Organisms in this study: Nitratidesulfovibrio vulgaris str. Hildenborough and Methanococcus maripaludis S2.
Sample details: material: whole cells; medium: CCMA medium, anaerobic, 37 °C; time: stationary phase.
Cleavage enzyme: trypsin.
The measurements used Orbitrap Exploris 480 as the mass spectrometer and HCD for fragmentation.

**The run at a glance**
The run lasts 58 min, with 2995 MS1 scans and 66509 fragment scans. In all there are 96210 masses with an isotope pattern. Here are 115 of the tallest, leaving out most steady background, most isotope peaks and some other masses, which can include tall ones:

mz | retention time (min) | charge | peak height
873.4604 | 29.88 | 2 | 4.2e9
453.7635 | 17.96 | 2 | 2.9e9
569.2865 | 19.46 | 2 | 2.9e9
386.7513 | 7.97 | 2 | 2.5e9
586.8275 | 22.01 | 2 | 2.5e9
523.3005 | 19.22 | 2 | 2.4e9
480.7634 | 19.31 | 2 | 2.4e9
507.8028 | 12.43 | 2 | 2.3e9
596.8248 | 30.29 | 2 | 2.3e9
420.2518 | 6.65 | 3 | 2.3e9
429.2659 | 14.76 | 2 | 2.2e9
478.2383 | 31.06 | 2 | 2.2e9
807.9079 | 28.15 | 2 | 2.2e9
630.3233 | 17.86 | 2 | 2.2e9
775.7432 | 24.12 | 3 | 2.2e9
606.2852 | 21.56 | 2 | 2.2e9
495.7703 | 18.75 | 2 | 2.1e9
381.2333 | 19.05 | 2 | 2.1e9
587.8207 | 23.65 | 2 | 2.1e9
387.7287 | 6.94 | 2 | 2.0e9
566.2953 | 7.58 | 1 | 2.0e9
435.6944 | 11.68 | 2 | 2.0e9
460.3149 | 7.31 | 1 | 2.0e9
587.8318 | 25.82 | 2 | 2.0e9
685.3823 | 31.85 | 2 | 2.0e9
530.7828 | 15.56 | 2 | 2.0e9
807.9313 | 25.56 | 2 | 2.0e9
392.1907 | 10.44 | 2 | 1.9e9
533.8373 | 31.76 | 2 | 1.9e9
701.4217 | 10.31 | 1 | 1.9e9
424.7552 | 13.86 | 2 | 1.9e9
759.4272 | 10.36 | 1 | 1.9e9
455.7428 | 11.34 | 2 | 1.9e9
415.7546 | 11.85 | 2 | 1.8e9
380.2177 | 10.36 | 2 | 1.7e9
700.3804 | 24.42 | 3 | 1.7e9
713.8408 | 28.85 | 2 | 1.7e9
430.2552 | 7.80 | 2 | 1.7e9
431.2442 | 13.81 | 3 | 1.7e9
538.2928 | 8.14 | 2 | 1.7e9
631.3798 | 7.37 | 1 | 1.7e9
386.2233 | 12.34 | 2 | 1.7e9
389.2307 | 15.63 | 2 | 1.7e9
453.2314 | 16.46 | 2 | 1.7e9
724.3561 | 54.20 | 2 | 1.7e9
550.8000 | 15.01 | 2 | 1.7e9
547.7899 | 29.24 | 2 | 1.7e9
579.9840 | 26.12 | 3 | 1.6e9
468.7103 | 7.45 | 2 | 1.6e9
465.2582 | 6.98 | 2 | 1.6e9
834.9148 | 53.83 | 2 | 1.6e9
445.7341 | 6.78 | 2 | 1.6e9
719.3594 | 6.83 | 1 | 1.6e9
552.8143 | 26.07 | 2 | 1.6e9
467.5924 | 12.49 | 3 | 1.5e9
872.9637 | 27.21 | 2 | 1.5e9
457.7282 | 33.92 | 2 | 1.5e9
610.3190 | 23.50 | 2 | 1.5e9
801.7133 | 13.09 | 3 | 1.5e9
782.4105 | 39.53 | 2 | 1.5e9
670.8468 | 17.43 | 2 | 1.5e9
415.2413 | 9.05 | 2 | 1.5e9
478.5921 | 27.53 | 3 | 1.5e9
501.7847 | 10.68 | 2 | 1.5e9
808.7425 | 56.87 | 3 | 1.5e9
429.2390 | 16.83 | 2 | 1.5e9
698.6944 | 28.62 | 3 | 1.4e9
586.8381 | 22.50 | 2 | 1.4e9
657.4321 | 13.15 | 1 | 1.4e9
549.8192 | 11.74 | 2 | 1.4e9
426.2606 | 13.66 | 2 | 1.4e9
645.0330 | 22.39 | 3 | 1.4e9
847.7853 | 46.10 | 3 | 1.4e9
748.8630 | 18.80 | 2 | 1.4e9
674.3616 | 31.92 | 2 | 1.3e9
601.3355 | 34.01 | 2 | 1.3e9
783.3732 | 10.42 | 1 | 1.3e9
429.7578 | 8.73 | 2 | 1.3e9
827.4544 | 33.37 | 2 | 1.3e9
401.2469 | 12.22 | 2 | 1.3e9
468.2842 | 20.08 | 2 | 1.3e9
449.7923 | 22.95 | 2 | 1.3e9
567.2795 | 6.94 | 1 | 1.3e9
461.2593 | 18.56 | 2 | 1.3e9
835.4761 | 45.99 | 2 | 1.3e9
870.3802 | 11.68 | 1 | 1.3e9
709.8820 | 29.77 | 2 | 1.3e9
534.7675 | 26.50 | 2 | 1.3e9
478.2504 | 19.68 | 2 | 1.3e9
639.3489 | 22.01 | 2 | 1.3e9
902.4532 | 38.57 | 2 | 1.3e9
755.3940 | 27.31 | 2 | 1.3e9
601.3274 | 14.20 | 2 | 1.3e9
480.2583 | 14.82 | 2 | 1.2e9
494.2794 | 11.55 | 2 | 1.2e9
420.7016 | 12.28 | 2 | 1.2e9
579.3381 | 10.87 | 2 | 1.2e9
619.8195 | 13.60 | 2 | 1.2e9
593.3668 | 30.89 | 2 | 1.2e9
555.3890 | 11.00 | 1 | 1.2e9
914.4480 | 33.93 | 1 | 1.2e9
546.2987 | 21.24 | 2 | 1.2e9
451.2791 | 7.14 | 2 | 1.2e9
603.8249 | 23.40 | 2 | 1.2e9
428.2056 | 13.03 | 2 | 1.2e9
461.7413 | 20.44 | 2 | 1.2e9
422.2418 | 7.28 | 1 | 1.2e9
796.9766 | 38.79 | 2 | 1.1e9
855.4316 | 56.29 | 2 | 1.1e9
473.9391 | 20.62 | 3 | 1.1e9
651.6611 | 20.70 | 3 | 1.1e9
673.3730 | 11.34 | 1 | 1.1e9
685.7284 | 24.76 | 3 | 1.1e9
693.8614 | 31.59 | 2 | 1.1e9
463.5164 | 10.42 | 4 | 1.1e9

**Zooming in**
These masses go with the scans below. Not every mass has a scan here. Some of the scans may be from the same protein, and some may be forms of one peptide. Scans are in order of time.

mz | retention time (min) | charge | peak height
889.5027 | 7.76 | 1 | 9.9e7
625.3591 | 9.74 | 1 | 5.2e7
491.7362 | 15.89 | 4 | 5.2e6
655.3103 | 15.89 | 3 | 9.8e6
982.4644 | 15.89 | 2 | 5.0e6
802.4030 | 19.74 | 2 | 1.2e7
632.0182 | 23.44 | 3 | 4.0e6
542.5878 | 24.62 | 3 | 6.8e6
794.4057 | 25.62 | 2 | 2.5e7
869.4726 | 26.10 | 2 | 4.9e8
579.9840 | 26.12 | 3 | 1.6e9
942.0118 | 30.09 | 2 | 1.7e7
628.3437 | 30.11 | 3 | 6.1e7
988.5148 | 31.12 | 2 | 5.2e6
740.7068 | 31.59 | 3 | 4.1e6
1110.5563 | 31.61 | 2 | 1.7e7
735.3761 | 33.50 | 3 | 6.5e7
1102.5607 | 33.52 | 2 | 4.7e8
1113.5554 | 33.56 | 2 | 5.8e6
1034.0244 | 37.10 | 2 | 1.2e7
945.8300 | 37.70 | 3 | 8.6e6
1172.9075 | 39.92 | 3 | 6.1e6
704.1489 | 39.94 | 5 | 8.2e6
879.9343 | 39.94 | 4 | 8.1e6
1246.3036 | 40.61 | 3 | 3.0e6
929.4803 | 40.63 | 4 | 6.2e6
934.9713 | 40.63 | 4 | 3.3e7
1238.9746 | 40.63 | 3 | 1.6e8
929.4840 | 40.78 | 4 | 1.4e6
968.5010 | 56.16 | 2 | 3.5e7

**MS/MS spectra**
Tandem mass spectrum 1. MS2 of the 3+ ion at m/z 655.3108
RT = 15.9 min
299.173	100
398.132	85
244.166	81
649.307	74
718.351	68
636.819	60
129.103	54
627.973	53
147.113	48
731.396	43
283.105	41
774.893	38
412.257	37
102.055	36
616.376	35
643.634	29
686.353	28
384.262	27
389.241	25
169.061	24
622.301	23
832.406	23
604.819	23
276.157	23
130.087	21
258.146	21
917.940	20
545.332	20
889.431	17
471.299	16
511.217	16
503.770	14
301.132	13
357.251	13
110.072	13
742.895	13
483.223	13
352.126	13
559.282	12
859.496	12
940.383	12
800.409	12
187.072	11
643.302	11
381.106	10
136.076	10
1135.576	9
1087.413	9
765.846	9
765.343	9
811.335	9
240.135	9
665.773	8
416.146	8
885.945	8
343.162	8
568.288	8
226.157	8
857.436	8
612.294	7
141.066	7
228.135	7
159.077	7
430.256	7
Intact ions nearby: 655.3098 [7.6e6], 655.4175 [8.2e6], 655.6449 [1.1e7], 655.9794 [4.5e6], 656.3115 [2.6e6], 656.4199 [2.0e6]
Explained peaks:
m/z 147.113: y1 +K
m/z 276.157: y2 +E
m/z 389.241: y3 +L
m/z 545.332: y5 +GV
m/z 616.376: y6 +A
m/z 731.396: y7 +D
m/z 859.496: y8 +K
m/z 503.770: y9²⁺ +M(+15.99)
m/z 1135.576: y10 +E
m/z 568.288: y10²⁺
m/z 636.819: y11²⁺ +H
m/z 718.351: y12²⁺ +Y
m/z 774.893: y13²⁺ +L
m/z 832.406: y14²⁺ +D
m/z 889.431: y15²⁺ +N
m/z 917.940: y16²⁺ +G
m/z 612.294: y16³⁺
m/z 187.072: b2 +EG
m/z 416.146: b4 +ND
m/z 129.103: y1-H2O
m/z 130.087: y1-NH3
m/z 258.146: y2-H2O
m/z 559.282: y10-H2O²⁺
m/z 604.819: y11-CH4SO²⁺
m/z 686.353: y12-CH4SO²⁺
m/z 742.895: y13-CH4SO²⁺
m/z 800.409: y14-CH4SO²⁺
m/z 885.945: y16-CH4SO²⁺
m/z 169.061: b2-H2O
m/z 283.105: b3-H2O
m/z 398.132: b4-H2O
m/z 511.217: b5-H2O
m/z 811.335: b7-H2O
m/z 940.383: b8-H2O
m/z 1087.413: b9-H2O
m/z 665.773: b11-H2O²⁺
m/z 102.055: a1
m/z 159.077: a2
m/z 649.307: p-H2O³⁺
m/z 228.135: internal-AGV
m/z 301.132: internal-YH
m/z 343.162: internal-NDL
m/z 110.072: immonium H
m/z 136.076: immonium Y
Possible sequences:
1. EGNDLYHEM(+15.99)KDAGVLEK: 0.99

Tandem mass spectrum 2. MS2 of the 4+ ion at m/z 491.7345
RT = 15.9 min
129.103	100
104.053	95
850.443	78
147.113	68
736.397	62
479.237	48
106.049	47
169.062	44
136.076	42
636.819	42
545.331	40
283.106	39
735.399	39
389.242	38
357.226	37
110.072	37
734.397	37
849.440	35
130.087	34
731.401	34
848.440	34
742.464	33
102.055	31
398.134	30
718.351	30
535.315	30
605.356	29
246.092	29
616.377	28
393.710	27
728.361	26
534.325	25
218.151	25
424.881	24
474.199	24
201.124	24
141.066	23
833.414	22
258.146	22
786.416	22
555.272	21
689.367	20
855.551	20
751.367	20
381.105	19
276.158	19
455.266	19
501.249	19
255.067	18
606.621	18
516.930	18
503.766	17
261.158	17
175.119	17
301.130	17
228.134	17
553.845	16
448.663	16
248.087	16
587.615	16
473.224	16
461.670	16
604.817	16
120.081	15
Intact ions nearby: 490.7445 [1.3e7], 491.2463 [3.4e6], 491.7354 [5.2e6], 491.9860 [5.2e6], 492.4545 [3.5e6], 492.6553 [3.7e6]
Same neutral mass as scan 1, at another charge and at about the same time. Recurring here: that scan's y2, y3, y5, y6, y7, y9²⁺, y11²⁺ and y12²⁺.
Explained peaks:
m/z 147.113: y1 +K
m/z 276.158: y2 +E
m/z 389.242: y3 +L
m/z 545.331: y5 +GV
m/z 616.377: y6 +A
m/z 731.401: y7 +D
m/z 503.766: y9²⁺ +M(+15.99)K
m/z 636.819: y11²⁺ +HE
m/z 424.881: y11³⁺
m/z 718.351: y12²⁺ +Y
m/z 479.237: y12³⁺
m/z 516.930: y13³⁺ +L
m/z 555.272: y14³⁺ +D
m/z 129.103: y1-H2O
m/z 130.087: y1-NH3
m/z 258.146: y2-H2O
m/z 604.817: y11-CH4SO²⁺
m/z 169.062: b2-H2O
m/z 283.106: b3-H2O
m/z 398.134: b4-H2O
m/z 102.055: a1
m/z 228.134: internal-AGV
m/z 301.130: internal-YH
m/z 104.053: immonium M
m/z 110.072: immonium H
m/z 136.076: immonium Y
Possible sequences:
1. EGNDLYHEM(+15.99)KDAGVLEK: 0.99

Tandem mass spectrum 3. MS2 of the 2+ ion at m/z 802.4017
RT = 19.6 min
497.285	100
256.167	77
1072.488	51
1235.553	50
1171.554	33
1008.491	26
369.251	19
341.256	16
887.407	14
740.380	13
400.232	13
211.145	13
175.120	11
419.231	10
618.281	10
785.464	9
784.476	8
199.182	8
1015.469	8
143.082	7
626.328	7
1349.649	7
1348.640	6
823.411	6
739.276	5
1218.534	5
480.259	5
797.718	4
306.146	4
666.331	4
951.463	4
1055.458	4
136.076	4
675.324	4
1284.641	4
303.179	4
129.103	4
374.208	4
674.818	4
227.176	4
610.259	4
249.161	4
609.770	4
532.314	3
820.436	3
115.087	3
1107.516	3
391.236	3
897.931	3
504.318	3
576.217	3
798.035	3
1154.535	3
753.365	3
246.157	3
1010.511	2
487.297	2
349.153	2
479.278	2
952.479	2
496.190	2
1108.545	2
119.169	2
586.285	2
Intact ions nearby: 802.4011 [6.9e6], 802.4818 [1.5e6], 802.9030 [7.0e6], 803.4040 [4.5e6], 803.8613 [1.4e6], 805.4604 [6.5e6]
Explained peaks:
m/z 175.120: y1 +R
m/z 246.157: y2 +A
m/z 303.179: y3 +G
m/z 400.232: y4 +P
m/z 497.285: y5 +P
m/z 626.328: y6 +E
m/z 887.407: y8 +M(+15.99)N
m/z 1015.469: y9 +Q
m/z 1072.488: y10 +G
m/z 1235.553: y11 +Y
m/z 618.281: y11²⁺
m/z 1348.640: y12 +I
m/z 674.818: y12²⁺
m/z 143.082: b2 +AA
m/z 256.167: b3 +L
m/z 369.251: b4 +I
m/z 532.314: b5 +Y
m/z 1107.516: b10
m/z 480.259: y5-NH3
m/z 823.411: y8-CH4SO
m/z 951.463: y9-CH4SO
m/z 1008.491: y10-CH4SO
m/z 1055.458: y10-NH3
m/z 1171.554: y11-CH4SO
m/z 1218.534: y11-NH3
m/z 586.285: y11-CH4SO²⁺
m/z 609.770: y11-NH3²⁺
m/z 1284.641: y12-CH4SO
m/z 115.087: a2
m/z 341.256: a4
m/z 504.318: a5
m/z 199.182: internal-LI-CO
m/z 227.176: internal-LI
m/z 349.153: internal-YGQ
m/z 496.190: internal-YGQM(+15.99)
m/z 136.076: immonium Y
m/z 675.324: y12²⁺+i
m/z 1349.649: y12+i
Possible sequences:
1. AALIYGQM(+15.99)NEPPGAR: 0.99

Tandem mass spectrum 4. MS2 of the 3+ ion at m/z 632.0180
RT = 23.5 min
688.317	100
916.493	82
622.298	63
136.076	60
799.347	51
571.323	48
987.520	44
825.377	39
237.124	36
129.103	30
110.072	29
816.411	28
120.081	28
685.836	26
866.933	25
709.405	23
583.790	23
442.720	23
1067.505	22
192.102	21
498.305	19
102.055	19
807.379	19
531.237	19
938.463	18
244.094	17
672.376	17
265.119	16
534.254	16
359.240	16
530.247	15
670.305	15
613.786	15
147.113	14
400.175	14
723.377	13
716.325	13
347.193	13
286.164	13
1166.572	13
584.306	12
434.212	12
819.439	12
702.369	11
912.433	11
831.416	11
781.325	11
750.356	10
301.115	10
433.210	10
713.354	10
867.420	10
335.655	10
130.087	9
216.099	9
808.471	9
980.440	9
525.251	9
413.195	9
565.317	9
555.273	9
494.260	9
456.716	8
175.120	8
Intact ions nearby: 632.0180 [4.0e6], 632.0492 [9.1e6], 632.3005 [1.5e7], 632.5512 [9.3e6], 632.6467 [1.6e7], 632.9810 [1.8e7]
Explained peaks:
m/z 175.120: y1 +R
m/z 565.317: y5
m/z 702.369: y6 +H
m/z 831.416: y7 +E
m/z 987.520: y9 +GV
m/z 494.260: y9²⁺
m/z 498.305: b4
m/z 709.405: b6 +PN
m/z 808.471: b7 +V
m/z 102.055: immonium E
m/z 110.072: immonium H
m/z 136.076: immonium Y
Possible sequences:
1. RILDPNVVGVEHYGVAR: 0.90

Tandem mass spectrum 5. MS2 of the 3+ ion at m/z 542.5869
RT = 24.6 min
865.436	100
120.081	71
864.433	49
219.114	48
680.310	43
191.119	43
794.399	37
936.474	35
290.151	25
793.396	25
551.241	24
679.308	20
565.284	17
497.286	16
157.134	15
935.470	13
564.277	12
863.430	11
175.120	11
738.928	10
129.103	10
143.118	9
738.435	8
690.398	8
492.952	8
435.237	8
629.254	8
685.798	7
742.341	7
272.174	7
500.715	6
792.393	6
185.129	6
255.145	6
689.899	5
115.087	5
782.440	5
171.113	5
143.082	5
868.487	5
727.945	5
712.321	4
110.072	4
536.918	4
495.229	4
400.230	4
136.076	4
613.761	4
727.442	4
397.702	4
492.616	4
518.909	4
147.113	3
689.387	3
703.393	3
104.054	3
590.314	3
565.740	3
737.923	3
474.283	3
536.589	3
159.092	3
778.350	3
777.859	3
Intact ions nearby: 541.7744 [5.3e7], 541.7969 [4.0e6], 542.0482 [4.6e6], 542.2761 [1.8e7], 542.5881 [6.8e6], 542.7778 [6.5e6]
Explained peaks:
m/z 175.120: y1 +R
m/z 400.230: y4 +PGA
m/z 497.286: y5 +P
m/z 629.254: y11²⁺
m/z 685.798: y12²⁺ +I
m/z 742.341: y13²⁺ +L
m/z 495.229: y13³⁺
m/z 777.859: y14²⁺ +A
m/z 518.909: y14³⁺
m/z 143.082: b2 +AA
m/z 115.087: a2
m/z 536.589: p-H2O³⁺
m/z 104.054: immonium M
m/z 136.076: immonium Y
Possible sequences:
1. AALIYGQMNEPPGAR, carrying a calcium ion in place of two protons (+37.947 Da) at an undetermined site: 0.40
2. none of these: 0.60

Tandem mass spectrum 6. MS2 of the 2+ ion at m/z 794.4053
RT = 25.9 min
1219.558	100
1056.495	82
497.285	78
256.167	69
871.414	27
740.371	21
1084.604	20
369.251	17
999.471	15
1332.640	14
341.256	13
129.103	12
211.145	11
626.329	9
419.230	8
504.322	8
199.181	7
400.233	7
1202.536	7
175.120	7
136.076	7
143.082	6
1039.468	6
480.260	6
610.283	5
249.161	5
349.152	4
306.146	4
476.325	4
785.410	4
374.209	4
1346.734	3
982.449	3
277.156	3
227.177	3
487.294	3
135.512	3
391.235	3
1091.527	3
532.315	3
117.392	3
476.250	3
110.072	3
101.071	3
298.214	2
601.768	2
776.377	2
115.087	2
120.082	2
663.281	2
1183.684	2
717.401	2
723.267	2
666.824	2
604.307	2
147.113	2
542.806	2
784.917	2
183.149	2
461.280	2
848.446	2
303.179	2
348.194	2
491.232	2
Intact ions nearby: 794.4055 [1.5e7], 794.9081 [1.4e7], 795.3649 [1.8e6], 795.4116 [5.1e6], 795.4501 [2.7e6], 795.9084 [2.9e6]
Compared with scan 3, this peptide measures about 15.99 Da lighter. Recurring here: that scan's b3, b4, b5, y1, y3, y4, y5 and y6. Shifted by that mass: that scan's b10 to 1091.527, y8 to 871.414, y9 to 999.471, y10 to 1056.495, y11 to 1219.558.
Explained peaks:
m/z 175.120: y1 +R
m/z 303.179: y3 +GA
m/z 400.233: y4 +P
m/z 497.285: y5 +P
m/z 626.329: y6 +E
m/z 740.371: y7 +N
m/z 871.414: y8 +M
m/z 999.471: y9 +Q
m/z 1056.495: y10 +G
m/z 1219.558: y11 +Y
m/z 610.283: y11²⁺
m/z 1332.640: y12 +I
m/z 666.824: y12²⁺
m/z 143.082: b2 +AA
m/z 256.167: b3 +L
m/z 369.251: b4 +I
m/z 532.315: b5 +Y
m/z 717.401: b7 +GQ
m/z 1091.527: b10 +MNE
m/z 480.260: y5-NH3
m/z 982.449: y9-NH3
m/z 491.232: y9-H2O²⁺
m/z 1039.468: y10-NH3
m/z 1202.536: y11-NH3
m/z 601.768: y11-NH3²⁺
m/z 115.087: a2
m/z 341.256: a4
m/z 504.322: a5
m/z 199.181: internal-LI-CO
m/z 227.177: internal-LI
m/z 249.161: internal-IY-CO
m/z 277.156: internal-IY
m/z 298.214: internal-ALI
m/z 349.152: internal-YGQ
m/z 461.280: internal-ALIY
m/z 101.071: immonium Q
m/z 136.076: immonium Y
Possible sequences:
1. AALIYGQMNEPPGAR: 0.99

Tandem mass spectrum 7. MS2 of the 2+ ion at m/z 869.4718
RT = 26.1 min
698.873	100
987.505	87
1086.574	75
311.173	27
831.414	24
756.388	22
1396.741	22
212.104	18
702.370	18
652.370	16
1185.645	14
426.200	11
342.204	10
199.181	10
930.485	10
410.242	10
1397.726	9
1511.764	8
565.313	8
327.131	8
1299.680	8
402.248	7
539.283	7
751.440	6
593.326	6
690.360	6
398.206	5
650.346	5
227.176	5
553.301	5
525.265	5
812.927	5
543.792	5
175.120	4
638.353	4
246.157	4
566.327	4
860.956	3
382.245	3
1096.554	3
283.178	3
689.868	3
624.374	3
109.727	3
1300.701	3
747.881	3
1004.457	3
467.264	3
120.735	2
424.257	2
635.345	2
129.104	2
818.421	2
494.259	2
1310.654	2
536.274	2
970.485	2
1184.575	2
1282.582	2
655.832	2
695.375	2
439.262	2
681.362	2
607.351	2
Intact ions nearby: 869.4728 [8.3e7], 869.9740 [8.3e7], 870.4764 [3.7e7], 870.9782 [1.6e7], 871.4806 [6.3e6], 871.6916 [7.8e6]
Compared with scan 4, the neutral mass is about 156.10 Da lighter. Shared peaks include scan 4's y1, y5, y6, y7, y9 and y9²⁺. Shifted by that mass: that scan's b4 to 342.204 (b3 here), b6 to 553.301 (b5 here), b7 to 652.370 (b6 here).
Explained peaks:
m/z 175.120: y1 +R
m/z 246.157: y2 +A
m/z 402.248: y4 +GV
m/z 565.313: y5 +Y
m/z 702.370: y6 +H
m/z 831.414: y7 +E
m/z 930.485: y8 +V
m/z 987.505: y9 +G
m/z 494.259: y9²⁺
m/z 1086.574: y10 +V
m/z 543.792: y10²⁺
m/z 1185.645: y11 +V
m/z 593.326: y11²⁺
m/z 1299.680: y12 +N
m/z 650.346: y12²⁺
m/z 1396.741: y13 +P
m/z 698.873: y13²⁺
m/z 1511.764: y14 +D
m/z 756.388: y14²⁺
m/z 812.927: y15²⁺ +L
m/z 227.176: b2 +IL
m/z 342.204: b3 +D
m/z 553.301: b5 +PN
m/z 652.370: b6 +V
m/z 751.440: b7 +V
m/z 970.485: y9-NH3
m/z 689.868: y13-H2O²⁺
m/z 690.360: y13-NH3²⁺
m/z 747.881: y14-NH3²⁺
m/z 536.274: b5-NH3
m/z 635.345: b6-NH3
m/z 199.181: a2
m/z 624.374: a6
m/z 860.956: p-NH3²⁺
m/z 212.104: internal-PN
m/z 311.173: internal-PNV
m/z 327.131: internal-DPN
m/z 410.242: internal-PNVV
m/z 426.200: internal-DPNV
m/z 467.264: internal-PNVVG
Possible sequences:
1. ILDPNVVGVEHYGVAR: 0.99

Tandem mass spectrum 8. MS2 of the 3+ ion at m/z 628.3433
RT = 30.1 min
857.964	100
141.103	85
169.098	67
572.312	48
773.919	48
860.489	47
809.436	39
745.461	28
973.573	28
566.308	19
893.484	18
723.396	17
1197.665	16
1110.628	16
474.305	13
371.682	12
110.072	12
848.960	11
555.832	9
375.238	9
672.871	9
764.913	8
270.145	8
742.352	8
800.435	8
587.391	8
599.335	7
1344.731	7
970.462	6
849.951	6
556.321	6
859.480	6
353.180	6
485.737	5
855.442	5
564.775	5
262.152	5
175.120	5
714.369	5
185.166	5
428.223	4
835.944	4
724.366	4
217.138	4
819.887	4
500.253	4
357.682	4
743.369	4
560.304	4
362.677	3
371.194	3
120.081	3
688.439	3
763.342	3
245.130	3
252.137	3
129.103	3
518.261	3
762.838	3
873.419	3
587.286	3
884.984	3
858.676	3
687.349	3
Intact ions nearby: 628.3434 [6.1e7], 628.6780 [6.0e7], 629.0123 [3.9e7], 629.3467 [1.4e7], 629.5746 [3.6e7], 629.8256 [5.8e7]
Explained peaks:
m/z 175.120: y1 +R
m/z 262.152: y2 +S
m/z 375.238: y3 +L
m/z 474.305: y4 +V
m/z 587.391: y5 +L
m/z 688.439: y6 +T
m/z 745.461: y7 +G
m/z 860.489: y8 +D
m/z 973.573: y9 +L
m/z 1110.628: y10 +H
m/z 1197.665: y11 +S
m/z 599.335: y11²⁺
m/z 1344.731: y12 +F
m/z 672.871: y12²⁺
m/z 723.396: y13²⁺ +T
m/z 773.919: y14²⁺ +T
m/z 809.436: y15²⁺ +A
m/z 857.964: y16²⁺ +P
m/z 572.312: y16³⁺
m/z 893.484: y17²⁺ +A
m/z 169.098: b2 +PA
m/z 764.913: y14-H2O²⁺
m/z 800.435: y15-H2O²⁺
m/z 848.960: y16-H2O²⁺
m/z 141.103: a2
m/z 252.137: internal-PAT-H2O
m/z 270.145: internal-PAT
m/z 371.194: internal-PATT
m/z 518.261: internal-PATTF
m/z 110.072: immonium H
m/z 120.081: immonium F
Possible sequences:
1. PAPATTFSHLDGTLVLSR: 0.99

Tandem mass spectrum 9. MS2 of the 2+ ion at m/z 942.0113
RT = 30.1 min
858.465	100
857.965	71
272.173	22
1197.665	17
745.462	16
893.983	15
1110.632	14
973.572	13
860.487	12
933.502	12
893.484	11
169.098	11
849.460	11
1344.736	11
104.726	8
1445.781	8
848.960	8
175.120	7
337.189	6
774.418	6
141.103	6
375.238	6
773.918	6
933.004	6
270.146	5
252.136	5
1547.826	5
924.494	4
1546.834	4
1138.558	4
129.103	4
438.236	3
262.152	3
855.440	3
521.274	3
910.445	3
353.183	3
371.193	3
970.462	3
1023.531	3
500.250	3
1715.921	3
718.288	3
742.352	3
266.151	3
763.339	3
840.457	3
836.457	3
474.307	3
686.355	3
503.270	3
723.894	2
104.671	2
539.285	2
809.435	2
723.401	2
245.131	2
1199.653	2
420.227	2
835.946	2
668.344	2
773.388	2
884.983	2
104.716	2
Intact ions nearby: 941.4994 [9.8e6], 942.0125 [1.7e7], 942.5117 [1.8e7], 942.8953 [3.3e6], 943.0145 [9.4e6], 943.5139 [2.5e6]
The same neutral mass as scan 8, at another charge and at about the same time. Shared peaks include that scan's y10, y11, y12, y13²⁺, y14²⁺, y15²⁺, y16²⁺ and y17²⁺.
Explained peaks:
m/z 175.120: y1 +R
m/z 262.152: y2 +S
m/z 375.238: y3 +L
m/z 474.307: y4 +V
m/z 745.462: y7 +GTL
m/z 860.487: y8 +D
m/z 973.572: y9 +L
m/z 1110.632: y10 +H
m/z 1197.665: y11 +S
m/z 1344.736: y12 +F
m/z 1445.781: y13 +T
m/z 723.401: y13²⁺
m/z 1546.834: y14 +T
m/z 773.918: y14²⁺
m/z 809.435: y15²⁺ +A
m/z 857.965: y16²⁺ +P
m/z 893.484: y17²⁺ +A
m/z 169.098: b2 +PA
m/z 266.151: b3 +P
m/z 337.189: b4 +A
m/z 438.236: b5 +T
m/z 539.285: b6 +T
m/z 686.355: b7 +F
m/z 773.388: b8 +S
m/z 910.445: b9 +H
m/z 1023.531: b10 +L
m/z 1138.558: b11 +D
m/z 848.960: y16-H2O²⁺
m/z 420.227: b5-H2O
m/z 521.274: b6-H2O
m/z 668.344: b7-H2O
m/z 141.103: a2
m/z 933.004: p-H2O²⁺
m/z 933.502: p-NH3²⁺
m/z 252.136: internal-PAT-H2O
m/z 270.146: internal-PAT
m/z 371.193: internal-PATT
m/z 774.418: y14²⁺+i
m/z 849.460: y16-H2O²⁺+i
m/z 858.465: y16²⁺+i
m/z 893.983: y17²⁺+i
m/z 1547.826: y14+i
Possible sequences:
1. PAPATTFSHLDGTLVLSR: 0.99

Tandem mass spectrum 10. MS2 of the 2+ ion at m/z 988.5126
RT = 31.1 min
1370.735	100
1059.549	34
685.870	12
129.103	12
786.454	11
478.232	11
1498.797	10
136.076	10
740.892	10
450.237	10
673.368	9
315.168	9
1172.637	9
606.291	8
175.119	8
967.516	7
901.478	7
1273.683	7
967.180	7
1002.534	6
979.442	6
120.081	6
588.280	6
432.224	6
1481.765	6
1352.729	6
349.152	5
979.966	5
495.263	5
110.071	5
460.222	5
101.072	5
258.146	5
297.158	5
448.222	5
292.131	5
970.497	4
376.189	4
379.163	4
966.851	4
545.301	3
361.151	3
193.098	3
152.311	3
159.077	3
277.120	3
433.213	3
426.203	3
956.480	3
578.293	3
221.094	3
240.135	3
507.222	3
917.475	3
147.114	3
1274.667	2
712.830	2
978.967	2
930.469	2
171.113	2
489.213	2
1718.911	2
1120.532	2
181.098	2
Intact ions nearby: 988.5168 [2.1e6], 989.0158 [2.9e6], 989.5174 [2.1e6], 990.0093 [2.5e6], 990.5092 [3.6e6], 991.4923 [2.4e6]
Explained peaks:
m/z 175.119: y1 +R
m/z 432.224: y3 +QE
m/z 545.301: y4 +L
m/z 673.368: y6 +GA
m/z 786.454: y7 +L
m/z 901.478: y8 +D
m/z 1002.534: y9 +T
m/z 1059.549: y10 +G
m/z 1172.637: y11 +L
m/z 1273.683: y12 +T
m/z 1370.735: y13 +P
m/z 685.870: y13²⁺
m/z 1498.797: y14 +Q
m/z 159.077: b2 +SA
m/z 258.146: b3 +V
m/z 315.168: b4 +G
m/z 478.232: b5 +Y
m/z 606.291: b6 +Q
m/z 917.475: b9 +PTL
m/z 1352.729: y13-H2O
m/z 1481.765: y14-NH3
m/z 740.892: y14-H2O²⁺
m/z 240.135: b3-H2O
m/z 297.158: b4-H2O
m/z 460.222: b5-H2O
m/z 588.280: b6-H2O
m/z 956.480: b10-H2O
m/z 450.237: a5
m/z 578.293: a6
m/z 171.113: internal-AV
m/z 193.098: internal-GY-CO
m/z 221.094: internal-GY
m/z 292.131: internal-YQ
m/z 349.152: internal-GYQ
m/z 448.222: internal-VGYQ
m/z 101.072: immonium Q
m/z 136.076: immonium Y
Possible sequences:
1. SAVGYQPTLGTDLGALQER: 0.99

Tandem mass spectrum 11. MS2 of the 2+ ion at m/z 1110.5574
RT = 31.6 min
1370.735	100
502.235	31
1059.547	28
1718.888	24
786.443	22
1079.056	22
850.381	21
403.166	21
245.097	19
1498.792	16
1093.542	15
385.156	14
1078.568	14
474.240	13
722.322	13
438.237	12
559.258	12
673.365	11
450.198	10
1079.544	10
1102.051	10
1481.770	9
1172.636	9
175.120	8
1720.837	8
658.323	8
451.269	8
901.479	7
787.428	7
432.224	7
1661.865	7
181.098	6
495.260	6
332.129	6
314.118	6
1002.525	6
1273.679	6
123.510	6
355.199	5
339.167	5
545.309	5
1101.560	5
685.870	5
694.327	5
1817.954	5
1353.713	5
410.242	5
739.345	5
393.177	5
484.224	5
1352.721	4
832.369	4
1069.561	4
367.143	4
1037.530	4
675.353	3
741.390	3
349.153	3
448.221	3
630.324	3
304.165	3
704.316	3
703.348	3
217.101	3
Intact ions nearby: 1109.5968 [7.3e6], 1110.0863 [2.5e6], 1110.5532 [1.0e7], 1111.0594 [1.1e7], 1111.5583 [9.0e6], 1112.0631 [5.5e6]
Against scan 10, this peptide measures about 244.09 Da heavier. Recurring here: scan 10's y8, y9, y10, y11, y12, y13, y13²⁺ and y14. Shifted by that mass: scan 10's b2 to 403.166 (b4 here), b3 to 502.235 (b5 here), b4 to 559.258 (b6 here), b5 to 722.322 (b7 here), b6 to 850.381 (b8 here).
Explained peaks:
m/z 175.120: y1 +R
m/z 304.165: y2 +E
m/z 432.224: y3 +Q
m/z 545.309: y4 +L
m/z 673.365: y6 +GA
m/z 786.443: y7 +L
m/z 901.479: y8 +D
m/z 1002.525: y9 +T
m/z 1059.547: y10 +G
m/z 1172.636: y11 +L
m/z 1273.679: y12 +T
m/z 1370.735: y13 +P
m/z 685.870: y13²⁺
m/z 1498.792: y14 +Q
m/z 1661.865: y15 +Y
m/z 1718.888: y16 +G
m/z 1817.954: y17 +V
m/z 245.097: b2 +M(+15.99)P
m/z 332.129: b3 +S
m/z 403.166: b4 +A
m/z 502.235: b5 +V
m/z 559.258: b6 +G
m/z 722.322: b7 +Y
m/z 850.381: b8 +Q
m/z 1352.721: y13-H2O
m/z 1353.713: y13-NH3
m/z 1481.770: y14-NH3
m/z 741.390: y14-NH3²⁺
m/z 181.098: b2-CH4SO
m/z 314.118: b3-H2O
m/z 339.167: b4-CH4SO
m/z 385.156: b4-H2O
m/z 438.237: b5-CH4SO
m/z 484.224: b5-H2O
m/z 495.260: b6-CH4SO
m/z 658.323: b7-CH4SO
m/z 704.316: b7-H2O
m/z 832.369: b8-H2O
m/z 217.101: a2
m/z 474.240: a5
m/z 694.327: a7
m/z 1101.560: p-H2O²⁺
m/z 1102.051: p-NH3²⁺
m/z 349.153: internal-GYQ
m/z 355.199: internal-PSAV
m/z 448.221: internal-VGYQ
Possible sequences:
1. M(+15.99)PSAVGYQPTLGTDLGALQER: 0.99

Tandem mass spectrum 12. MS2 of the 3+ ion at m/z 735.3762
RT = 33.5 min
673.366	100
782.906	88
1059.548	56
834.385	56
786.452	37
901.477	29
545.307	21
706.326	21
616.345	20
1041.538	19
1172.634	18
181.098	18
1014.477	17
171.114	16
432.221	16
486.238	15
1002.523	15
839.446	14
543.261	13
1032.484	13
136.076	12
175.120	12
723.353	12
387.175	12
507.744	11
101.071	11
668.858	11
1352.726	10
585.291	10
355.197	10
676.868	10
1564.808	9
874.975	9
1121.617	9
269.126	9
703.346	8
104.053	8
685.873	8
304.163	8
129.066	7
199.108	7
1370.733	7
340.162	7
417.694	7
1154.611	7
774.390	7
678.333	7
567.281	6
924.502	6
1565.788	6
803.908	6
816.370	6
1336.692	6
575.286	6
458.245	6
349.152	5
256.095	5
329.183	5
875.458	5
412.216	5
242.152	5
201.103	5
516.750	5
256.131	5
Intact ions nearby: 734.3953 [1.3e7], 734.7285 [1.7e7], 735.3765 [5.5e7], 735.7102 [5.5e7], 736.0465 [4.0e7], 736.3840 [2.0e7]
Relative to scan 11, the neutral mass is about 15.99 Da lighter. The peaks in common include scan 11's y6, y7, y8, y9, y10, y11, y13 and y13²⁺. Shifted by that mass: scan 11's b4 to 387.175, b5 to 486.238, b6 to 543.261, b7 to 706.326, b8 to 834.385.
Explained peaks:
m/z 175.120: y1 +R
m/z 304.163: y2 +E
m/z 432.221: y3 +Q
m/z 545.307: y4 +L
m/z 616.345: y5 +A
m/z 673.366: y6 +G
m/z 786.452: y7 +L
m/z 901.477: y8 +D
m/z 1002.523: y9 +T
m/z 1059.548: y10 +G
m/z 1172.634: y11 +L
m/z 1370.733: y13 +PT
m/z 685.873: y13²⁺
m/z 387.175: b4
m/z 486.238: b5 +V
m/z 543.261: b6 +G
m/z 706.326: b7 +Y
m/z 834.385: b8 +Q
m/z 1032.484: b10 +PT
m/z 1041.538: y10-H2O
m/z 1154.611: y11-H2O
m/z 1352.726: y13-H2O
m/z 676.868: y13-H2O²⁺
m/z 816.370: b8-H2O
m/z 1014.477: b10-H2O
m/z 458.245: a5
m/z 678.333: a7
m/z 129.066: internal-GA
m/z 171.114: internal-AV
m/z 181.098: internal-PT-H2O
m/z 199.108: internal-PT
m/z 242.152: internal-LQ
m/z 256.131: internal-PSA
m/z 349.152: internal-GYQ
m/z 355.197: internal-PSAV
m/z 575.286: internal-PSAVGY
m/z 585.291: internal-PTLGTD
m/z 101.071: immonium Q
m/z 104.053: immonium M
m/z 136.076: immonium Y
Possible sequences:
1. MPSAVGYQPTLGTDLGALQER: 0.98

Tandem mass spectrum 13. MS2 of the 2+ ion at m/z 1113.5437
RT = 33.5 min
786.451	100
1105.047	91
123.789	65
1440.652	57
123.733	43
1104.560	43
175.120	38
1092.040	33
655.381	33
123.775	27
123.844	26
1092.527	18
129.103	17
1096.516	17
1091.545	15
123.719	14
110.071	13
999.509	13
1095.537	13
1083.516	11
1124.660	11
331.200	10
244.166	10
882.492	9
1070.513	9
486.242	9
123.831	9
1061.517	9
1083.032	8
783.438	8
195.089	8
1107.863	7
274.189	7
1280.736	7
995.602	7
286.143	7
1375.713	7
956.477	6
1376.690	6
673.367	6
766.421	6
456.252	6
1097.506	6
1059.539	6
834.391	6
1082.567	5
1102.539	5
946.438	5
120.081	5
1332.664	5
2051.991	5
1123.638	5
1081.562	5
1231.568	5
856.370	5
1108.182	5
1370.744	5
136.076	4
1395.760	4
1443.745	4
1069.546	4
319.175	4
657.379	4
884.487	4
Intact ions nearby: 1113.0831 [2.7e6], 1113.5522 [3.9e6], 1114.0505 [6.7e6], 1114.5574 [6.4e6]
Explained peaks: -
Possible sequences: unknown

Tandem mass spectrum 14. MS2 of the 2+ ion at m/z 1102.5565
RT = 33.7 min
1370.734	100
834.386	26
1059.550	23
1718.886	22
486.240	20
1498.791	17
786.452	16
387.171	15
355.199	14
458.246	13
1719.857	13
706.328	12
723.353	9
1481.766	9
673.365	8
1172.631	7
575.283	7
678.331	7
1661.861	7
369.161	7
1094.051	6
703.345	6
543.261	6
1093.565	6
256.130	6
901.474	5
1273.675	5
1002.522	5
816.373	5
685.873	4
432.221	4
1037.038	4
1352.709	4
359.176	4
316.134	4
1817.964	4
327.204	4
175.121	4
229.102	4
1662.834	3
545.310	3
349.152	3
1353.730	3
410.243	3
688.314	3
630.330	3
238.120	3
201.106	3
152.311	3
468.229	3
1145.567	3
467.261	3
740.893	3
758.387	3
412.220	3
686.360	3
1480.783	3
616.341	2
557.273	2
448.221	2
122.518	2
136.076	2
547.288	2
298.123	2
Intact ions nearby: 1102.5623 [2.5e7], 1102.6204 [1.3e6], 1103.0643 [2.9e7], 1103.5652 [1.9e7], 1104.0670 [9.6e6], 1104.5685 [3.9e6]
Same neutral mass as scan 12, at another charge and at about the same time. The peaks in common include that scan's y6, y7, y8, y9, y10, y11, y13 and y13²⁺.
Explained peaks:
m/z 175.121: y1 +R
m/z 432.221: y3 +QE
m/z 545.310: y4 +L
m/z 616.341: y5 +A
m/z 673.365: y6 +G
m/z 786.452: y7 +L
m/z 901.474: y8 +D
m/z 1002.522: y9 +T
m/z 1059.550: y10 +G
m/z 1172.631: y11 +L
m/z 1273.675: y12 +T
m/z 1370.734: y13 +P
m/z 685.873: y13²⁺
m/z 1498.791: y14 +Q
m/z 1661.861: y15 +Y
m/z 1718.886: y16 +G
m/z 1817.964: y17 +V
m/z 1037.038: y20²⁺ +PSA
m/z 229.102: b2 +MP
m/z 316.134: b3 +S
m/z 387.171: b4 +A
m/z 486.240: b5 +V
m/z 543.261: b6 +G
m/z 706.328: b7 +Y
m/z 834.386: b8 +Q
m/z 1145.567: b11 +PTL
m/z 1352.709: y13-H2O
m/z 1480.783: y14-H2O
m/z 1481.766: y14-NH3
m/z 740.893: y14-H2O²⁺
m/z 298.123: b3-H2O
m/z 369.161: b4-H2O
m/z 468.229: b5-H2O
m/z 688.314: b7-H2O
m/z 816.373: b8-H2O
m/z 201.106: a2
m/z 359.176: a4
m/z 458.246: a5
m/z 678.331: a7
m/z 1093.565: p-H2O²⁺
m/z 1094.051: p-NH3²⁺
m/z 238.120: internal-PSA-H2O
m/z 256.130: internal-PSA
m/z 349.152: internal-GYQ
m/z 355.199: internal-PSAV
m/z 412.220: internal-PSAVG
m/z 448.221: internal-VGYQ
m/z 575.283: internal-PSAVGY
m/z 136.076: immonium Y
Possible sequences:
1. MPSAVGYQPTLGTDLGALQER: 0.99

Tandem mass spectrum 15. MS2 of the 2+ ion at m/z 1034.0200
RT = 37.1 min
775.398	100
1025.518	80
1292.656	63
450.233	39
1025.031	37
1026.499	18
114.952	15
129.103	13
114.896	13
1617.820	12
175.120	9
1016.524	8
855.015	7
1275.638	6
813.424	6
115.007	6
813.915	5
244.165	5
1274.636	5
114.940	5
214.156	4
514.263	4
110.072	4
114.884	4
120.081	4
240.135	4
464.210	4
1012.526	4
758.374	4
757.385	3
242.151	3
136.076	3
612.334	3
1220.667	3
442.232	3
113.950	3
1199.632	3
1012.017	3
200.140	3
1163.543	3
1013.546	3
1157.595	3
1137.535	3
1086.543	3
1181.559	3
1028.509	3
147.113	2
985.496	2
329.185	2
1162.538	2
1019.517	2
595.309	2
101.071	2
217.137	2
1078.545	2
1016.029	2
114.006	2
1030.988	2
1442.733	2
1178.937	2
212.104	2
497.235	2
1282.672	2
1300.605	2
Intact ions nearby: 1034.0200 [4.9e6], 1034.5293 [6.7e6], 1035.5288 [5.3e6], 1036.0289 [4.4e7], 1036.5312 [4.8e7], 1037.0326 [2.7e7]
Explained peaks: -
Possible sequences: no peptide assigned

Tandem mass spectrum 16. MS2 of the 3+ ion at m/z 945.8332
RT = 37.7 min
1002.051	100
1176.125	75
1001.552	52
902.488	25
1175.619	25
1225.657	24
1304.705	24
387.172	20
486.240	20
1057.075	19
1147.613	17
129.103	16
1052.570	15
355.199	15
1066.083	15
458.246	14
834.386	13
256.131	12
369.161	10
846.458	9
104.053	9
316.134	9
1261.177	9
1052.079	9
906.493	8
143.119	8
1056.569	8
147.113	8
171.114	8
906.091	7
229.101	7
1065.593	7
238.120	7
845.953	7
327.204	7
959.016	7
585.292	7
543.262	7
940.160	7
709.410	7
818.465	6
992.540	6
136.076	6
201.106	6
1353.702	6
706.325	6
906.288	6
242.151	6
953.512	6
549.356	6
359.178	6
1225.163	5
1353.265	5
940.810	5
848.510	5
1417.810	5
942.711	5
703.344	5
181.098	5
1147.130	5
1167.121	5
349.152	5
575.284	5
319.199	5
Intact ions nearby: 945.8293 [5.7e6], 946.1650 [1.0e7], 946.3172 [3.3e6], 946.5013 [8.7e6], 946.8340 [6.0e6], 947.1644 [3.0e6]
Compared with scan 12, the neutral mass is about 631.37 Da heavier. Recurring here: scan 12's b4, b5, b6, b7 and b8. Shifted by that mass, divided by the ion's charge: scan 12's y7 to 1417.810 (y13 here), y13²⁺ to 1001.552 (y19²⁺ here).
Explained peaks:
m/z 147.113: y1 +K
m/z 1304.705: y12
m/z 1417.810: y13 +L
m/z 709.410: y13²⁺
m/z 845.953: y16²⁺ +GTD
m/z 902.488: y17²⁺ +L
m/z 1001.552: y19²⁺ +PT
m/z 1065.593: y20²⁺ +Q
m/z 1175.619: y22²⁺ +GY
m/z 1225.163: y23²⁺ +V
m/z 229.101: b2 +MP
m/z 316.134: b3 +S
m/z 387.172: b4 +A
m/z 486.240: b5 +V
m/z 543.262: b6 +G
m/z 706.325: b7 +Y
m/z 834.386: b8 +Q
m/z 129.103: y1-H2O
m/z 992.540: y19-H2O²⁺
m/z 1056.569: y20-H2O²⁺
m/z 1057.075: y20-NH3²⁺
m/z 1167.121: y22-NH3²⁺
m/z 369.161: b4-H2O
m/z 201.106: a2
m/z 359.178: a4
m/z 458.246: a5
m/z 940.160: p-NH3³⁺
m/z 143.119: internal-AV-CO
m/z 171.114: internal-AV
m/z 238.120: internal-PSA-H2O
m/z 242.151: internal-LQ
m/z 256.131: internal-PSA
m/z 349.152: internal-GYQ
m/z 355.199: internal-PSAV
m/z 575.284: internal-PSAVGY
m/z 585.292: internal-PTLGTD
m/z 104.053: immonium M
m/z 136.076: immonium Y
m/z 846.458: y16²⁺+i
m/z 1002.051: y19²⁺+i
Possible sequences:
1. MPSAVGYQPTLGTDLGALQERITSTTK: 0.90

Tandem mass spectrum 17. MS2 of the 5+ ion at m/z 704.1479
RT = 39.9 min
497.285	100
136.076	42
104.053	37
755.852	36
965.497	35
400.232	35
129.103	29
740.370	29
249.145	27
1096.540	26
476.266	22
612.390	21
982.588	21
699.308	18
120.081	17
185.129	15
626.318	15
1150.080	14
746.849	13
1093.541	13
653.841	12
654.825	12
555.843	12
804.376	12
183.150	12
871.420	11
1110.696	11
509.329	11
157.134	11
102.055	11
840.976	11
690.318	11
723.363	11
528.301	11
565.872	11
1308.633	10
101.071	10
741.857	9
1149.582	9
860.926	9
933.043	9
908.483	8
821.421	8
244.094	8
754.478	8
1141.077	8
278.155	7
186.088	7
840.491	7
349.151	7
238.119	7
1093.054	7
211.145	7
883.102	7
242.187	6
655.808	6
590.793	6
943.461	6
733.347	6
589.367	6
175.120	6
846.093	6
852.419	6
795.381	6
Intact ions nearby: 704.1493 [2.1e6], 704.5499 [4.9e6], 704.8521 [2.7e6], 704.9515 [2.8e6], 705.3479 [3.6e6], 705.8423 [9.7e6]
Against scan 6, the neutral mass is about 1928.91 Da heavier. The peaks in common include scan 6's y1, y4, y5, y6, y7 and y8.
Explained peaks:
m/z 175.120: y1 +R
m/z 400.232: y4 +PGA
m/z 497.285: y5 +P
m/z 249.145: y5²⁺
m/z 626.318: y6 +E
m/z 740.370: y7 +N
m/z 871.420: y8 +M
m/z 723.363: y13²⁺
m/z 1093.054: b20²⁺
m/z 1149.582: b21²⁺ +I
m/z 1141.077: b21-NH3²⁺
m/z 102.055: a1
m/z 244.094: internal-DAG
m/z 349.151: internal-YGQ
m/z 101.071: immonium Q
m/z 104.053: immonium M
m/z 136.076: immonium Y
m/z 1150.080: b21²⁺+i
Possible sequences:
1. EGNDLYHEMKDAGVLEKAALIYGQMNEPPGAR: 0.90

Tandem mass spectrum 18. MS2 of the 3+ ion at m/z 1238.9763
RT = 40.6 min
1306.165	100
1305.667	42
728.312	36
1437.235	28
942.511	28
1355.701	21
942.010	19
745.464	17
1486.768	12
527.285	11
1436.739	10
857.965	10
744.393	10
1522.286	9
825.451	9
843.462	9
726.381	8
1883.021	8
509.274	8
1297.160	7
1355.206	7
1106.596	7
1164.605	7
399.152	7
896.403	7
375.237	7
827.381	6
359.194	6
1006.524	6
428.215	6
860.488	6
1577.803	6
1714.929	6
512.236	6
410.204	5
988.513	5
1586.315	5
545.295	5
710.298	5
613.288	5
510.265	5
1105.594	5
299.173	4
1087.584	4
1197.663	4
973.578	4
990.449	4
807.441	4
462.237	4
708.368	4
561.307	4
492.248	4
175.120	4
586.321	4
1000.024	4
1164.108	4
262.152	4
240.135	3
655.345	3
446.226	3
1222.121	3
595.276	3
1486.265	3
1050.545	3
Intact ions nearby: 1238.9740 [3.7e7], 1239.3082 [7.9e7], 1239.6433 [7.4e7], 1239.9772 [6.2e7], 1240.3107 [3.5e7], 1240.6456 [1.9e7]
Relative to scan 8, this peptide measures about 1831.90 Da heavier. Recurring here: that scan's y1, y2, y3, y7, y8, y9, y11 and y16²⁺.
Explained peaks:
m/z 175.120: y1 +R
m/z 262.152: y2 +S
m/z 375.237: y3 +L
m/z 745.464: y7
m/z 860.488: y8 +D
m/z 973.578: y9 +L
m/z 1197.663: y11 +SH
m/z 1714.929: y16
m/z 857.965: y16²⁺
m/z 1883.021: y18 +PA
m/z 942.010: y18²⁺
m/z 1106.596: y21²⁺ +LTD
m/z 1164.108: y22²⁺ +D
m/z 1305.667: y25²⁺ +PAD
m/z 1355.206: y26²⁺ +V
m/z 1436.739: y27²⁺ +Y
m/z 1486.265: y28²⁺ +V
m/z 359.194: b4
m/z 446.226: b5 +S
m/z 545.295: b6 +V
m/z 744.393: b8 +QA
m/z 843.462: b9 +V
m/z 1006.524: b10 +Y
m/z 1105.594: b11 +V
m/z 1297.160: y25-NH3²⁺
m/z 240.135: b3-H2O
m/z 428.215: b5-H2O
m/z 527.285: b6-H2O
m/z 655.345: b7-H2O
m/z 726.381: b8-H2O
m/z 825.451: b9-H2O
m/z 988.513: b10-H2O
m/z 1087.584: b11-H2O
m/z 299.173: internal-VQA
m/z 399.152: internal-PADD
m/z 462.237: internal-QAVY
m/z 512.236: internal-PADDL
m/z 613.288: internal-PADDLT
m/z 942.511: y18²⁺+i
m/z 1164.605: y22²⁺+i
m/z 1306.165: y25²⁺+i
m/z 1355.701: y26²⁺+i
m/z 1437.235: y27²⁺+i
Possible sequences:
1. GSITSVQAVYVPADDLTDPAPATTFSHLDGTLVLSR: 0.99

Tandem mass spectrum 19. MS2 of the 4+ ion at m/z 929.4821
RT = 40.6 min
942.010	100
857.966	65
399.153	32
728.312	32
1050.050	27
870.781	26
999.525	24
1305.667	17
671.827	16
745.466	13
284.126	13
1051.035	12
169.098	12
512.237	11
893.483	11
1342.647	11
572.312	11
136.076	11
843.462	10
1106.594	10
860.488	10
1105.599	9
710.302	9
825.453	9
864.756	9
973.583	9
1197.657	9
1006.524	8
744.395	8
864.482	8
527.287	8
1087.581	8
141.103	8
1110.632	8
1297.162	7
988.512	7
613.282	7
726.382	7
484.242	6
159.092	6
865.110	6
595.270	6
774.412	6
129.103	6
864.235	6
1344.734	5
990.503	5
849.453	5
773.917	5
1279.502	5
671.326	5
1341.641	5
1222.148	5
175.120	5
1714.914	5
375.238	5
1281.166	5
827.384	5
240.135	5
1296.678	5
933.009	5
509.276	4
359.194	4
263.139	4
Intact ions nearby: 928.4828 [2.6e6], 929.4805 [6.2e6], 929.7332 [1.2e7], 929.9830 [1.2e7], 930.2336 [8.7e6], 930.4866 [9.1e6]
The same neutral mass as scan 18, at another charge and at about the same time. Shared peaks include scan 18's y8, y9, y11, y16, y16²⁺, y18²⁺, y21²⁺ and y25²⁺.
Explained peaks:
m/z 175.120: y1 +R
m/z 375.238: y3 +LS
m/z 745.466: y7
m/z 860.488: y8 +D
m/z 973.583: y9 +L
m/z 1110.632: y10 +H
m/z 1197.657: y11 +S
m/z 1344.734: y12 +F
m/z 773.917: y14²⁺ +TT
m/z 1714.914: y16 +PA
m/z 857.966: y16²⁺
m/z 572.312: y16³⁺
m/z 893.483: y17²⁺ +A
m/z 942.010: y18²⁺ +P
m/z 999.525: y19²⁺ +D
m/z 1050.050: y20²⁺ +T
m/z 1106.594: y21²⁺ +L
m/z 1305.667: y25²⁺
m/z 870.781: y25³⁺
m/z 359.194: b4
m/z 744.395: b8
m/z 843.462: b9 +V
m/z 1006.524: b10 +Y
m/z 1105.599: b11 +V
m/z 849.453: y16-NH3²⁺
m/z 933.009: y18-H2O²⁺
m/z 1297.162: y25-NH3²⁺
m/z 240.135: b3-H2O
m/z 527.287: b6-H2O
m/z 726.382: b8-H2O
m/z 825.453: b9-H2O
m/z 988.512: b10-H2O
m/z 1087.581: b11-H2O
m/z 141.103: internal-PA-CO
m/z 169.098: internal-PA
m/z 263.139: internal-VY
m/z 284.126: internal-PAD
m/z 399.153: internal-PADD
m/z 512.237: internal-PADDL
m/z 136.076: immonium Y
m/z 774.412: y14²⁺+i
Possible sequences:
1. GSITSVQAVYVPADDLTDPAPATTFSHLDGTLVLSR: 0.99

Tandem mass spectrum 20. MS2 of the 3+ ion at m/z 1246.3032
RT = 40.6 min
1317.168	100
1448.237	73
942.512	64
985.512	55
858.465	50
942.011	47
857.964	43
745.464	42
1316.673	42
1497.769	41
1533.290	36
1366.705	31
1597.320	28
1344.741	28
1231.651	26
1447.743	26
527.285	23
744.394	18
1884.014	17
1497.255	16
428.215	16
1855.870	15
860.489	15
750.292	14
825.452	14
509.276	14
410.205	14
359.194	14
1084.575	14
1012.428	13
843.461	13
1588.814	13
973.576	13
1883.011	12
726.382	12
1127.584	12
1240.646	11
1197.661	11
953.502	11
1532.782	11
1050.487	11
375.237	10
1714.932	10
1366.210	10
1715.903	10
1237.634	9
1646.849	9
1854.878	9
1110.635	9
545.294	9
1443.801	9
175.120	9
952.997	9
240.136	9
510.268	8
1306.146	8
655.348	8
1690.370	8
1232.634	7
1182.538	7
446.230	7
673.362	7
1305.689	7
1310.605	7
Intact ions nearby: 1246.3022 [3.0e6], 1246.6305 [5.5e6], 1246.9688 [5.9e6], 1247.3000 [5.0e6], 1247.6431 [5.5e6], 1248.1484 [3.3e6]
Explained peaks:
m/z 175.120: y1 +R
m/z 375.237: y3 +LS
m/z 745.464: y7
m/z 860.489: y8 +D
m/z 973.576: y9 +L
m/z 1110.635: y10 +H
m/z 1197.661: y11 +S
m/z 1344.741: y12 +F
m/z 1714.932: y16
m/z 857.964: y16²⁺
m/z 1883.011: y18 +PA
m/z 942.011: y18²⁺
m/z 1316.673: y25²⁺
m/z 1447.743: y27²⁺ +YV
m/z 1497.255: y28²⁺ +V
m/z 1532.782: y29²⁺ +A
m/z 359.194: b4
m/z 446.230: b5 +S
m/z 545.294: b6 +V
m/z 673.362: b7 +Q
m/z 744.394: b8 +A
m/z 843.461: b9 +V
m/z 1854.878: b18
m/z 240.136: b3-H2O
m/z 428.215: b5-H2O
m/z 527.285: b6-H2O
m/z 655.348: b7-H2O
m/z 726.382: b8-H2O
m/z 825.452: b9-H2O
m/z 858.465: y16²⁺+i
m/z 942.512: y18²⁺+i
m/z 1317.168: y25²⁺+i
m/z 1448.237: y27²⁺+i
m/z 1497.769: y28²⁺+i
m/z 1533.290: y29²⁺+i
m/z 1855.870: b18+i
m/z 1884.014: y18+i
Possible sequences:
1. GSITSVQAVYVPADDLTDPAPATTFSHLDGTLVLSR + a sodium ion in place of a proton (+21.982 Da) (site open): 0.40
2. none of these: 0.60

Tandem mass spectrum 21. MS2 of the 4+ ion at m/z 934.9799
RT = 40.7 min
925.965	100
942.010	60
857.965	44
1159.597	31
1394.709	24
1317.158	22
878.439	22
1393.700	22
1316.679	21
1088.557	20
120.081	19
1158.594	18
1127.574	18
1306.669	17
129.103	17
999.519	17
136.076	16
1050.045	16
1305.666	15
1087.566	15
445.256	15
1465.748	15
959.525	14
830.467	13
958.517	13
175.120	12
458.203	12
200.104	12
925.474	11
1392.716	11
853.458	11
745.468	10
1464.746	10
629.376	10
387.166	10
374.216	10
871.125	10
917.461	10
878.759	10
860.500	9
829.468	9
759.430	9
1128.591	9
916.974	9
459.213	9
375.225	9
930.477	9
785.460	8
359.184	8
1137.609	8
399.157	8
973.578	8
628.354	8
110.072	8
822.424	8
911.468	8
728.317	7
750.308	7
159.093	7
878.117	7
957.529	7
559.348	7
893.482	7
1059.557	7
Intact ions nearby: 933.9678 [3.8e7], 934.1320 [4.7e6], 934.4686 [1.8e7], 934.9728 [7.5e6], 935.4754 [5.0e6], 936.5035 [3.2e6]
Explained peaks:
m/z 175.120: y1 +R
m/z 745.468: y7
m/z 860.500: y8 +D
m/z 973.578: y9 +L
m/z 857.965: y16²⁺
m/z 893.482: y17²⁺ +A
m/z 942.010: y18²⁺ +P
m/z 628.354: y18³⁺
m/z 999.519: y19²⁺ +D
m/z 1050.045: y20²⁺ +T
m/z 1316.679: y25²⁺
m/z 878.117: y25³⁺
m/z 1087.566: b11-H2O
m/z 1088.557: b11-NH3
m/z 930.477: p-H2O⁴⁺
m/z 110.072: immonium H
m/z 120.081: immonium F
m/z 136.076: immonium Y
Possible sequences:
1. GSITSVQAVYVPADDLTDPAPATTFSHLDGTLVLSR and a sodium ion in place of a proton (+21.982 Da), position not fixed by the fragments: 0.40
2. none of these: 0.60

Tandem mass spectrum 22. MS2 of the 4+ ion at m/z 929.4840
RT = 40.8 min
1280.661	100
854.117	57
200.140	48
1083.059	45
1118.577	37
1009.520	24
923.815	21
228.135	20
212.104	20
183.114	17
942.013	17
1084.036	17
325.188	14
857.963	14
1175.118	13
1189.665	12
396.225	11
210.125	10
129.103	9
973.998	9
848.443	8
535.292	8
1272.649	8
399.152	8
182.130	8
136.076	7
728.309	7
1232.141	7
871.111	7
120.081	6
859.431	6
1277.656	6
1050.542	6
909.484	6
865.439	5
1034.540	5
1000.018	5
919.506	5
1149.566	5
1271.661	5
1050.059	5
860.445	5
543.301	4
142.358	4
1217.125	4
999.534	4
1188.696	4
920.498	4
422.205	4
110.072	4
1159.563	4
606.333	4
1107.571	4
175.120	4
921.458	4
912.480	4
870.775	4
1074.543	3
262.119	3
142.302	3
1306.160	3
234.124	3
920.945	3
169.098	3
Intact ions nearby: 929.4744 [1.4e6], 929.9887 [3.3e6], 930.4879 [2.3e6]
Same neutral mass as scan 18, at another charge and at about the same time. The peaks in common include scan 18's y1, y16²⁺ and y18²⁺.
Explained peaks:
m/z 175.120: y1 +R
m/z 857.963: y16²⁺
m/z 942.013: y18²⁺ +PA
m/z 999.534: y19²⁺ +D
m/z 1050.059: y20²⁺ +T
m/z 870.775: y25³⁺
m/z 110.072: immonium H
m/z 120.081: immonium F
m/z 136.076: immonium Y
m/z 871.111: y25³⁺+i
Possible sequences:
1. GSITSVQAVYVPADDLTDPAPATTFSHLDGTLVLSR: 0.60
2. none of these: 0.40

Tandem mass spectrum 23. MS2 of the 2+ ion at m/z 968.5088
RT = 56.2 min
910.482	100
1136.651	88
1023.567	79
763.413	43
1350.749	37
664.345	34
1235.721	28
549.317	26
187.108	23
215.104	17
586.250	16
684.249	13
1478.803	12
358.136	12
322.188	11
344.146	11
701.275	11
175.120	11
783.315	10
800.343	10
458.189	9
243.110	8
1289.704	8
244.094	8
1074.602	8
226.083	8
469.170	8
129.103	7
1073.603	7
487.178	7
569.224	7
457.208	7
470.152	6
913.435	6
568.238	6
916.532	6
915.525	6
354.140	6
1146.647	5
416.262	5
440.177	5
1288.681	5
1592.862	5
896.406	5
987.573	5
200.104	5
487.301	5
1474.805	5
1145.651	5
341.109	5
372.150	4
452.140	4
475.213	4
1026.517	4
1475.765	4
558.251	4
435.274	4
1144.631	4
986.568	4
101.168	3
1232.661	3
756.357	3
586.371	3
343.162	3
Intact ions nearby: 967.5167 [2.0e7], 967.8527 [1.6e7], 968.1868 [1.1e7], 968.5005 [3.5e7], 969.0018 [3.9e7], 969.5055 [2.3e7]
Explained peaks:
m/z 175.120: y1 +R
m/z 322.188: y2 +F
m/z 435.274: y3 +I
m/z 549.317: y4 +N
m/z 664.345: y5 +D
m/z 763.413: y6 +V
m/z 910.482: y7 +F
m/z 1023.567: y8 +L
m/z 1136.651: y9 +L
m/z 1235.721: y10 +V
m/z 1350.749: y11 +D
m/z 1478.803: y12 +Q
m/z 1592.862: y13 +N
m/z 215.104: b2 +DV
m/z 344.146: b3 +E
m/z 458.189: b4 +N
m/z 586.250: b5 +Q
m/z 701.275: b6 +D
m/z 800.343: b7 +V
m/z 913.435: b8 +L
m/z 1026.517: b9 +L
m/z 440.177: b4-H2O
m/z 568.238: b5-H2O
m/z 569.224: b5-NH3
m/z 684.249: b6-NH3
m/z 783.315: b7-NH3
m/z 896.406: b8-NH3
m/z 187.108: a2
m/z 558.251: a5
m/z 226.083: internal-EN-H2O
m/z 243.110: internal-NQ
m/z 244.094: internal-EN
m/z 343.162: internal-VEN
m/z 358.136: internal-NQD
m/z 457.208: internal-NQDV
m/z 487.178: internal-ENQD
Possible sequences:
1. DVENQDVLLFVDNIFR: 0.90
Likely interfering peptide: AQSTDVTAPMVVLINAGSASASEIVAGALR (3+), giving b2 200.104, y4 416.262, y5 487.301, y6 586.371, y9 915.525, y10 986.568, y11 1073.603, y12 1144.631

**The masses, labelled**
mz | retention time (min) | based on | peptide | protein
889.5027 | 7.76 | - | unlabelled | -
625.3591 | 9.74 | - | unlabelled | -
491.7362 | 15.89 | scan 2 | EGNDLYHEM(+15.99)KDAGVLEK | atpD
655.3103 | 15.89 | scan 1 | EGNDLYHEM(+15.99)KDAGVLEK | atpD
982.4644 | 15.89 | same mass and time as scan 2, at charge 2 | EGNDLYHEM(+15.99)KDAGVLEK | atpD
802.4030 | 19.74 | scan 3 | AALIYGQM(+15.99)NEPPGAR | atpD
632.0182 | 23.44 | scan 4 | RILDPNVVGVEHYGVAR | atpD
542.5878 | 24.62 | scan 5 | AALIYGQMNEPPGAR, carrying a calcium ion in place of two protons (+37.947 Da) at an undetermined site (only a guess) | atpD, if the peptide is right
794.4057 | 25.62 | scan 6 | AALIYGQMNEPPGAR | atpD
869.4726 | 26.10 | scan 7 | ILDPNVVGVEHYGVAR | atpD
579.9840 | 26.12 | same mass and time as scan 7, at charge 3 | ILDPNVVGVEHYGVAR | atpD
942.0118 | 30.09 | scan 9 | PAPATTFSHLDGTLVLSR | atpD
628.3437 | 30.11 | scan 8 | PAPATTFSHLDGTLVLSR | atpD
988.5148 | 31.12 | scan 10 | SAVGYQPTLGTDLGALQER | atpD
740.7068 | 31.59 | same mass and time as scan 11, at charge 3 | M(+15.99)PSAVGYQPTLGTDLGALQER | atpD
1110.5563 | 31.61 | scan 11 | M(+15.99)PSAVGYQPTLGTDLGALQER | atpD
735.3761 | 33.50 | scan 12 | MPSAVGYQPTLGTDLGALQER | atpD
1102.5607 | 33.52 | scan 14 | MPSAVGYQPTLGTDLGALQER | atpD
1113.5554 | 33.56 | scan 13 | unlabelled | -
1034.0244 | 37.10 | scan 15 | unlabelled | -
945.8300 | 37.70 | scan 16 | MPSAVGYQPTLGTDLGALQERITSTTK | atpD
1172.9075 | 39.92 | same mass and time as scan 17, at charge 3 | EGNDLYHEMKDAGVLEKAALIYGQMNEPPGAR | atpD
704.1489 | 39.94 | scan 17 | EGNDLYHEMKDAGVLEKAALIYGQMNEPPGAR | atpD
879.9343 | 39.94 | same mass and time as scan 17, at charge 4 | EGNDLYHEMKDAGVLEKAALIYGQMNEPPGAR | atpD
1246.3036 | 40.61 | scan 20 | GSITSVQAVYVPADDLTDPAPATTFSHLDGTLVLSR and a sodium ion in place of a proton (+21.982 Da), position not fixed by the fragments (only a guess) | atpD, if the peptide is right
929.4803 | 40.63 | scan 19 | GSITSVQAVYVPADDLTDPAPATTFSHLDGTLVLSR | atpD
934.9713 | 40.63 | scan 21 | GSITSVQAVYVPADDLTDPAPATTFSHLDGTLVLSR with a sodium ion in place of a proton (+21.982 Da); the site is not settled (only a guess) | atpD, if the peptide is right
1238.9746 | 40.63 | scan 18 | GSITSVQAVYVPADDLTDPAPATTFSHLDGTLVLSR | atpD
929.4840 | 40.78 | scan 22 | GSITSVQAVYVPADDLTDPAPATTFSHLDGTLVLSR (uncertain) | atpD, if the peptide is right
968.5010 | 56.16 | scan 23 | DVENQDVLLFVDNIFR | atpD

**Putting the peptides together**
- Scans 1, 2, 3, 4, 6, 7, 8, 9, 10, 11, 12, 14, 16, 17, 18, 19 and 23: 11 peptides of ATP synthase subunit beta (atpD, Q72E04, Nitratidesulfovibrio vulgaris). These scans cover residues 192-223, 239-254, 269-331 and 350-366 of its 470 residues. Scans 5, 20, 21 and 22 may belong here too.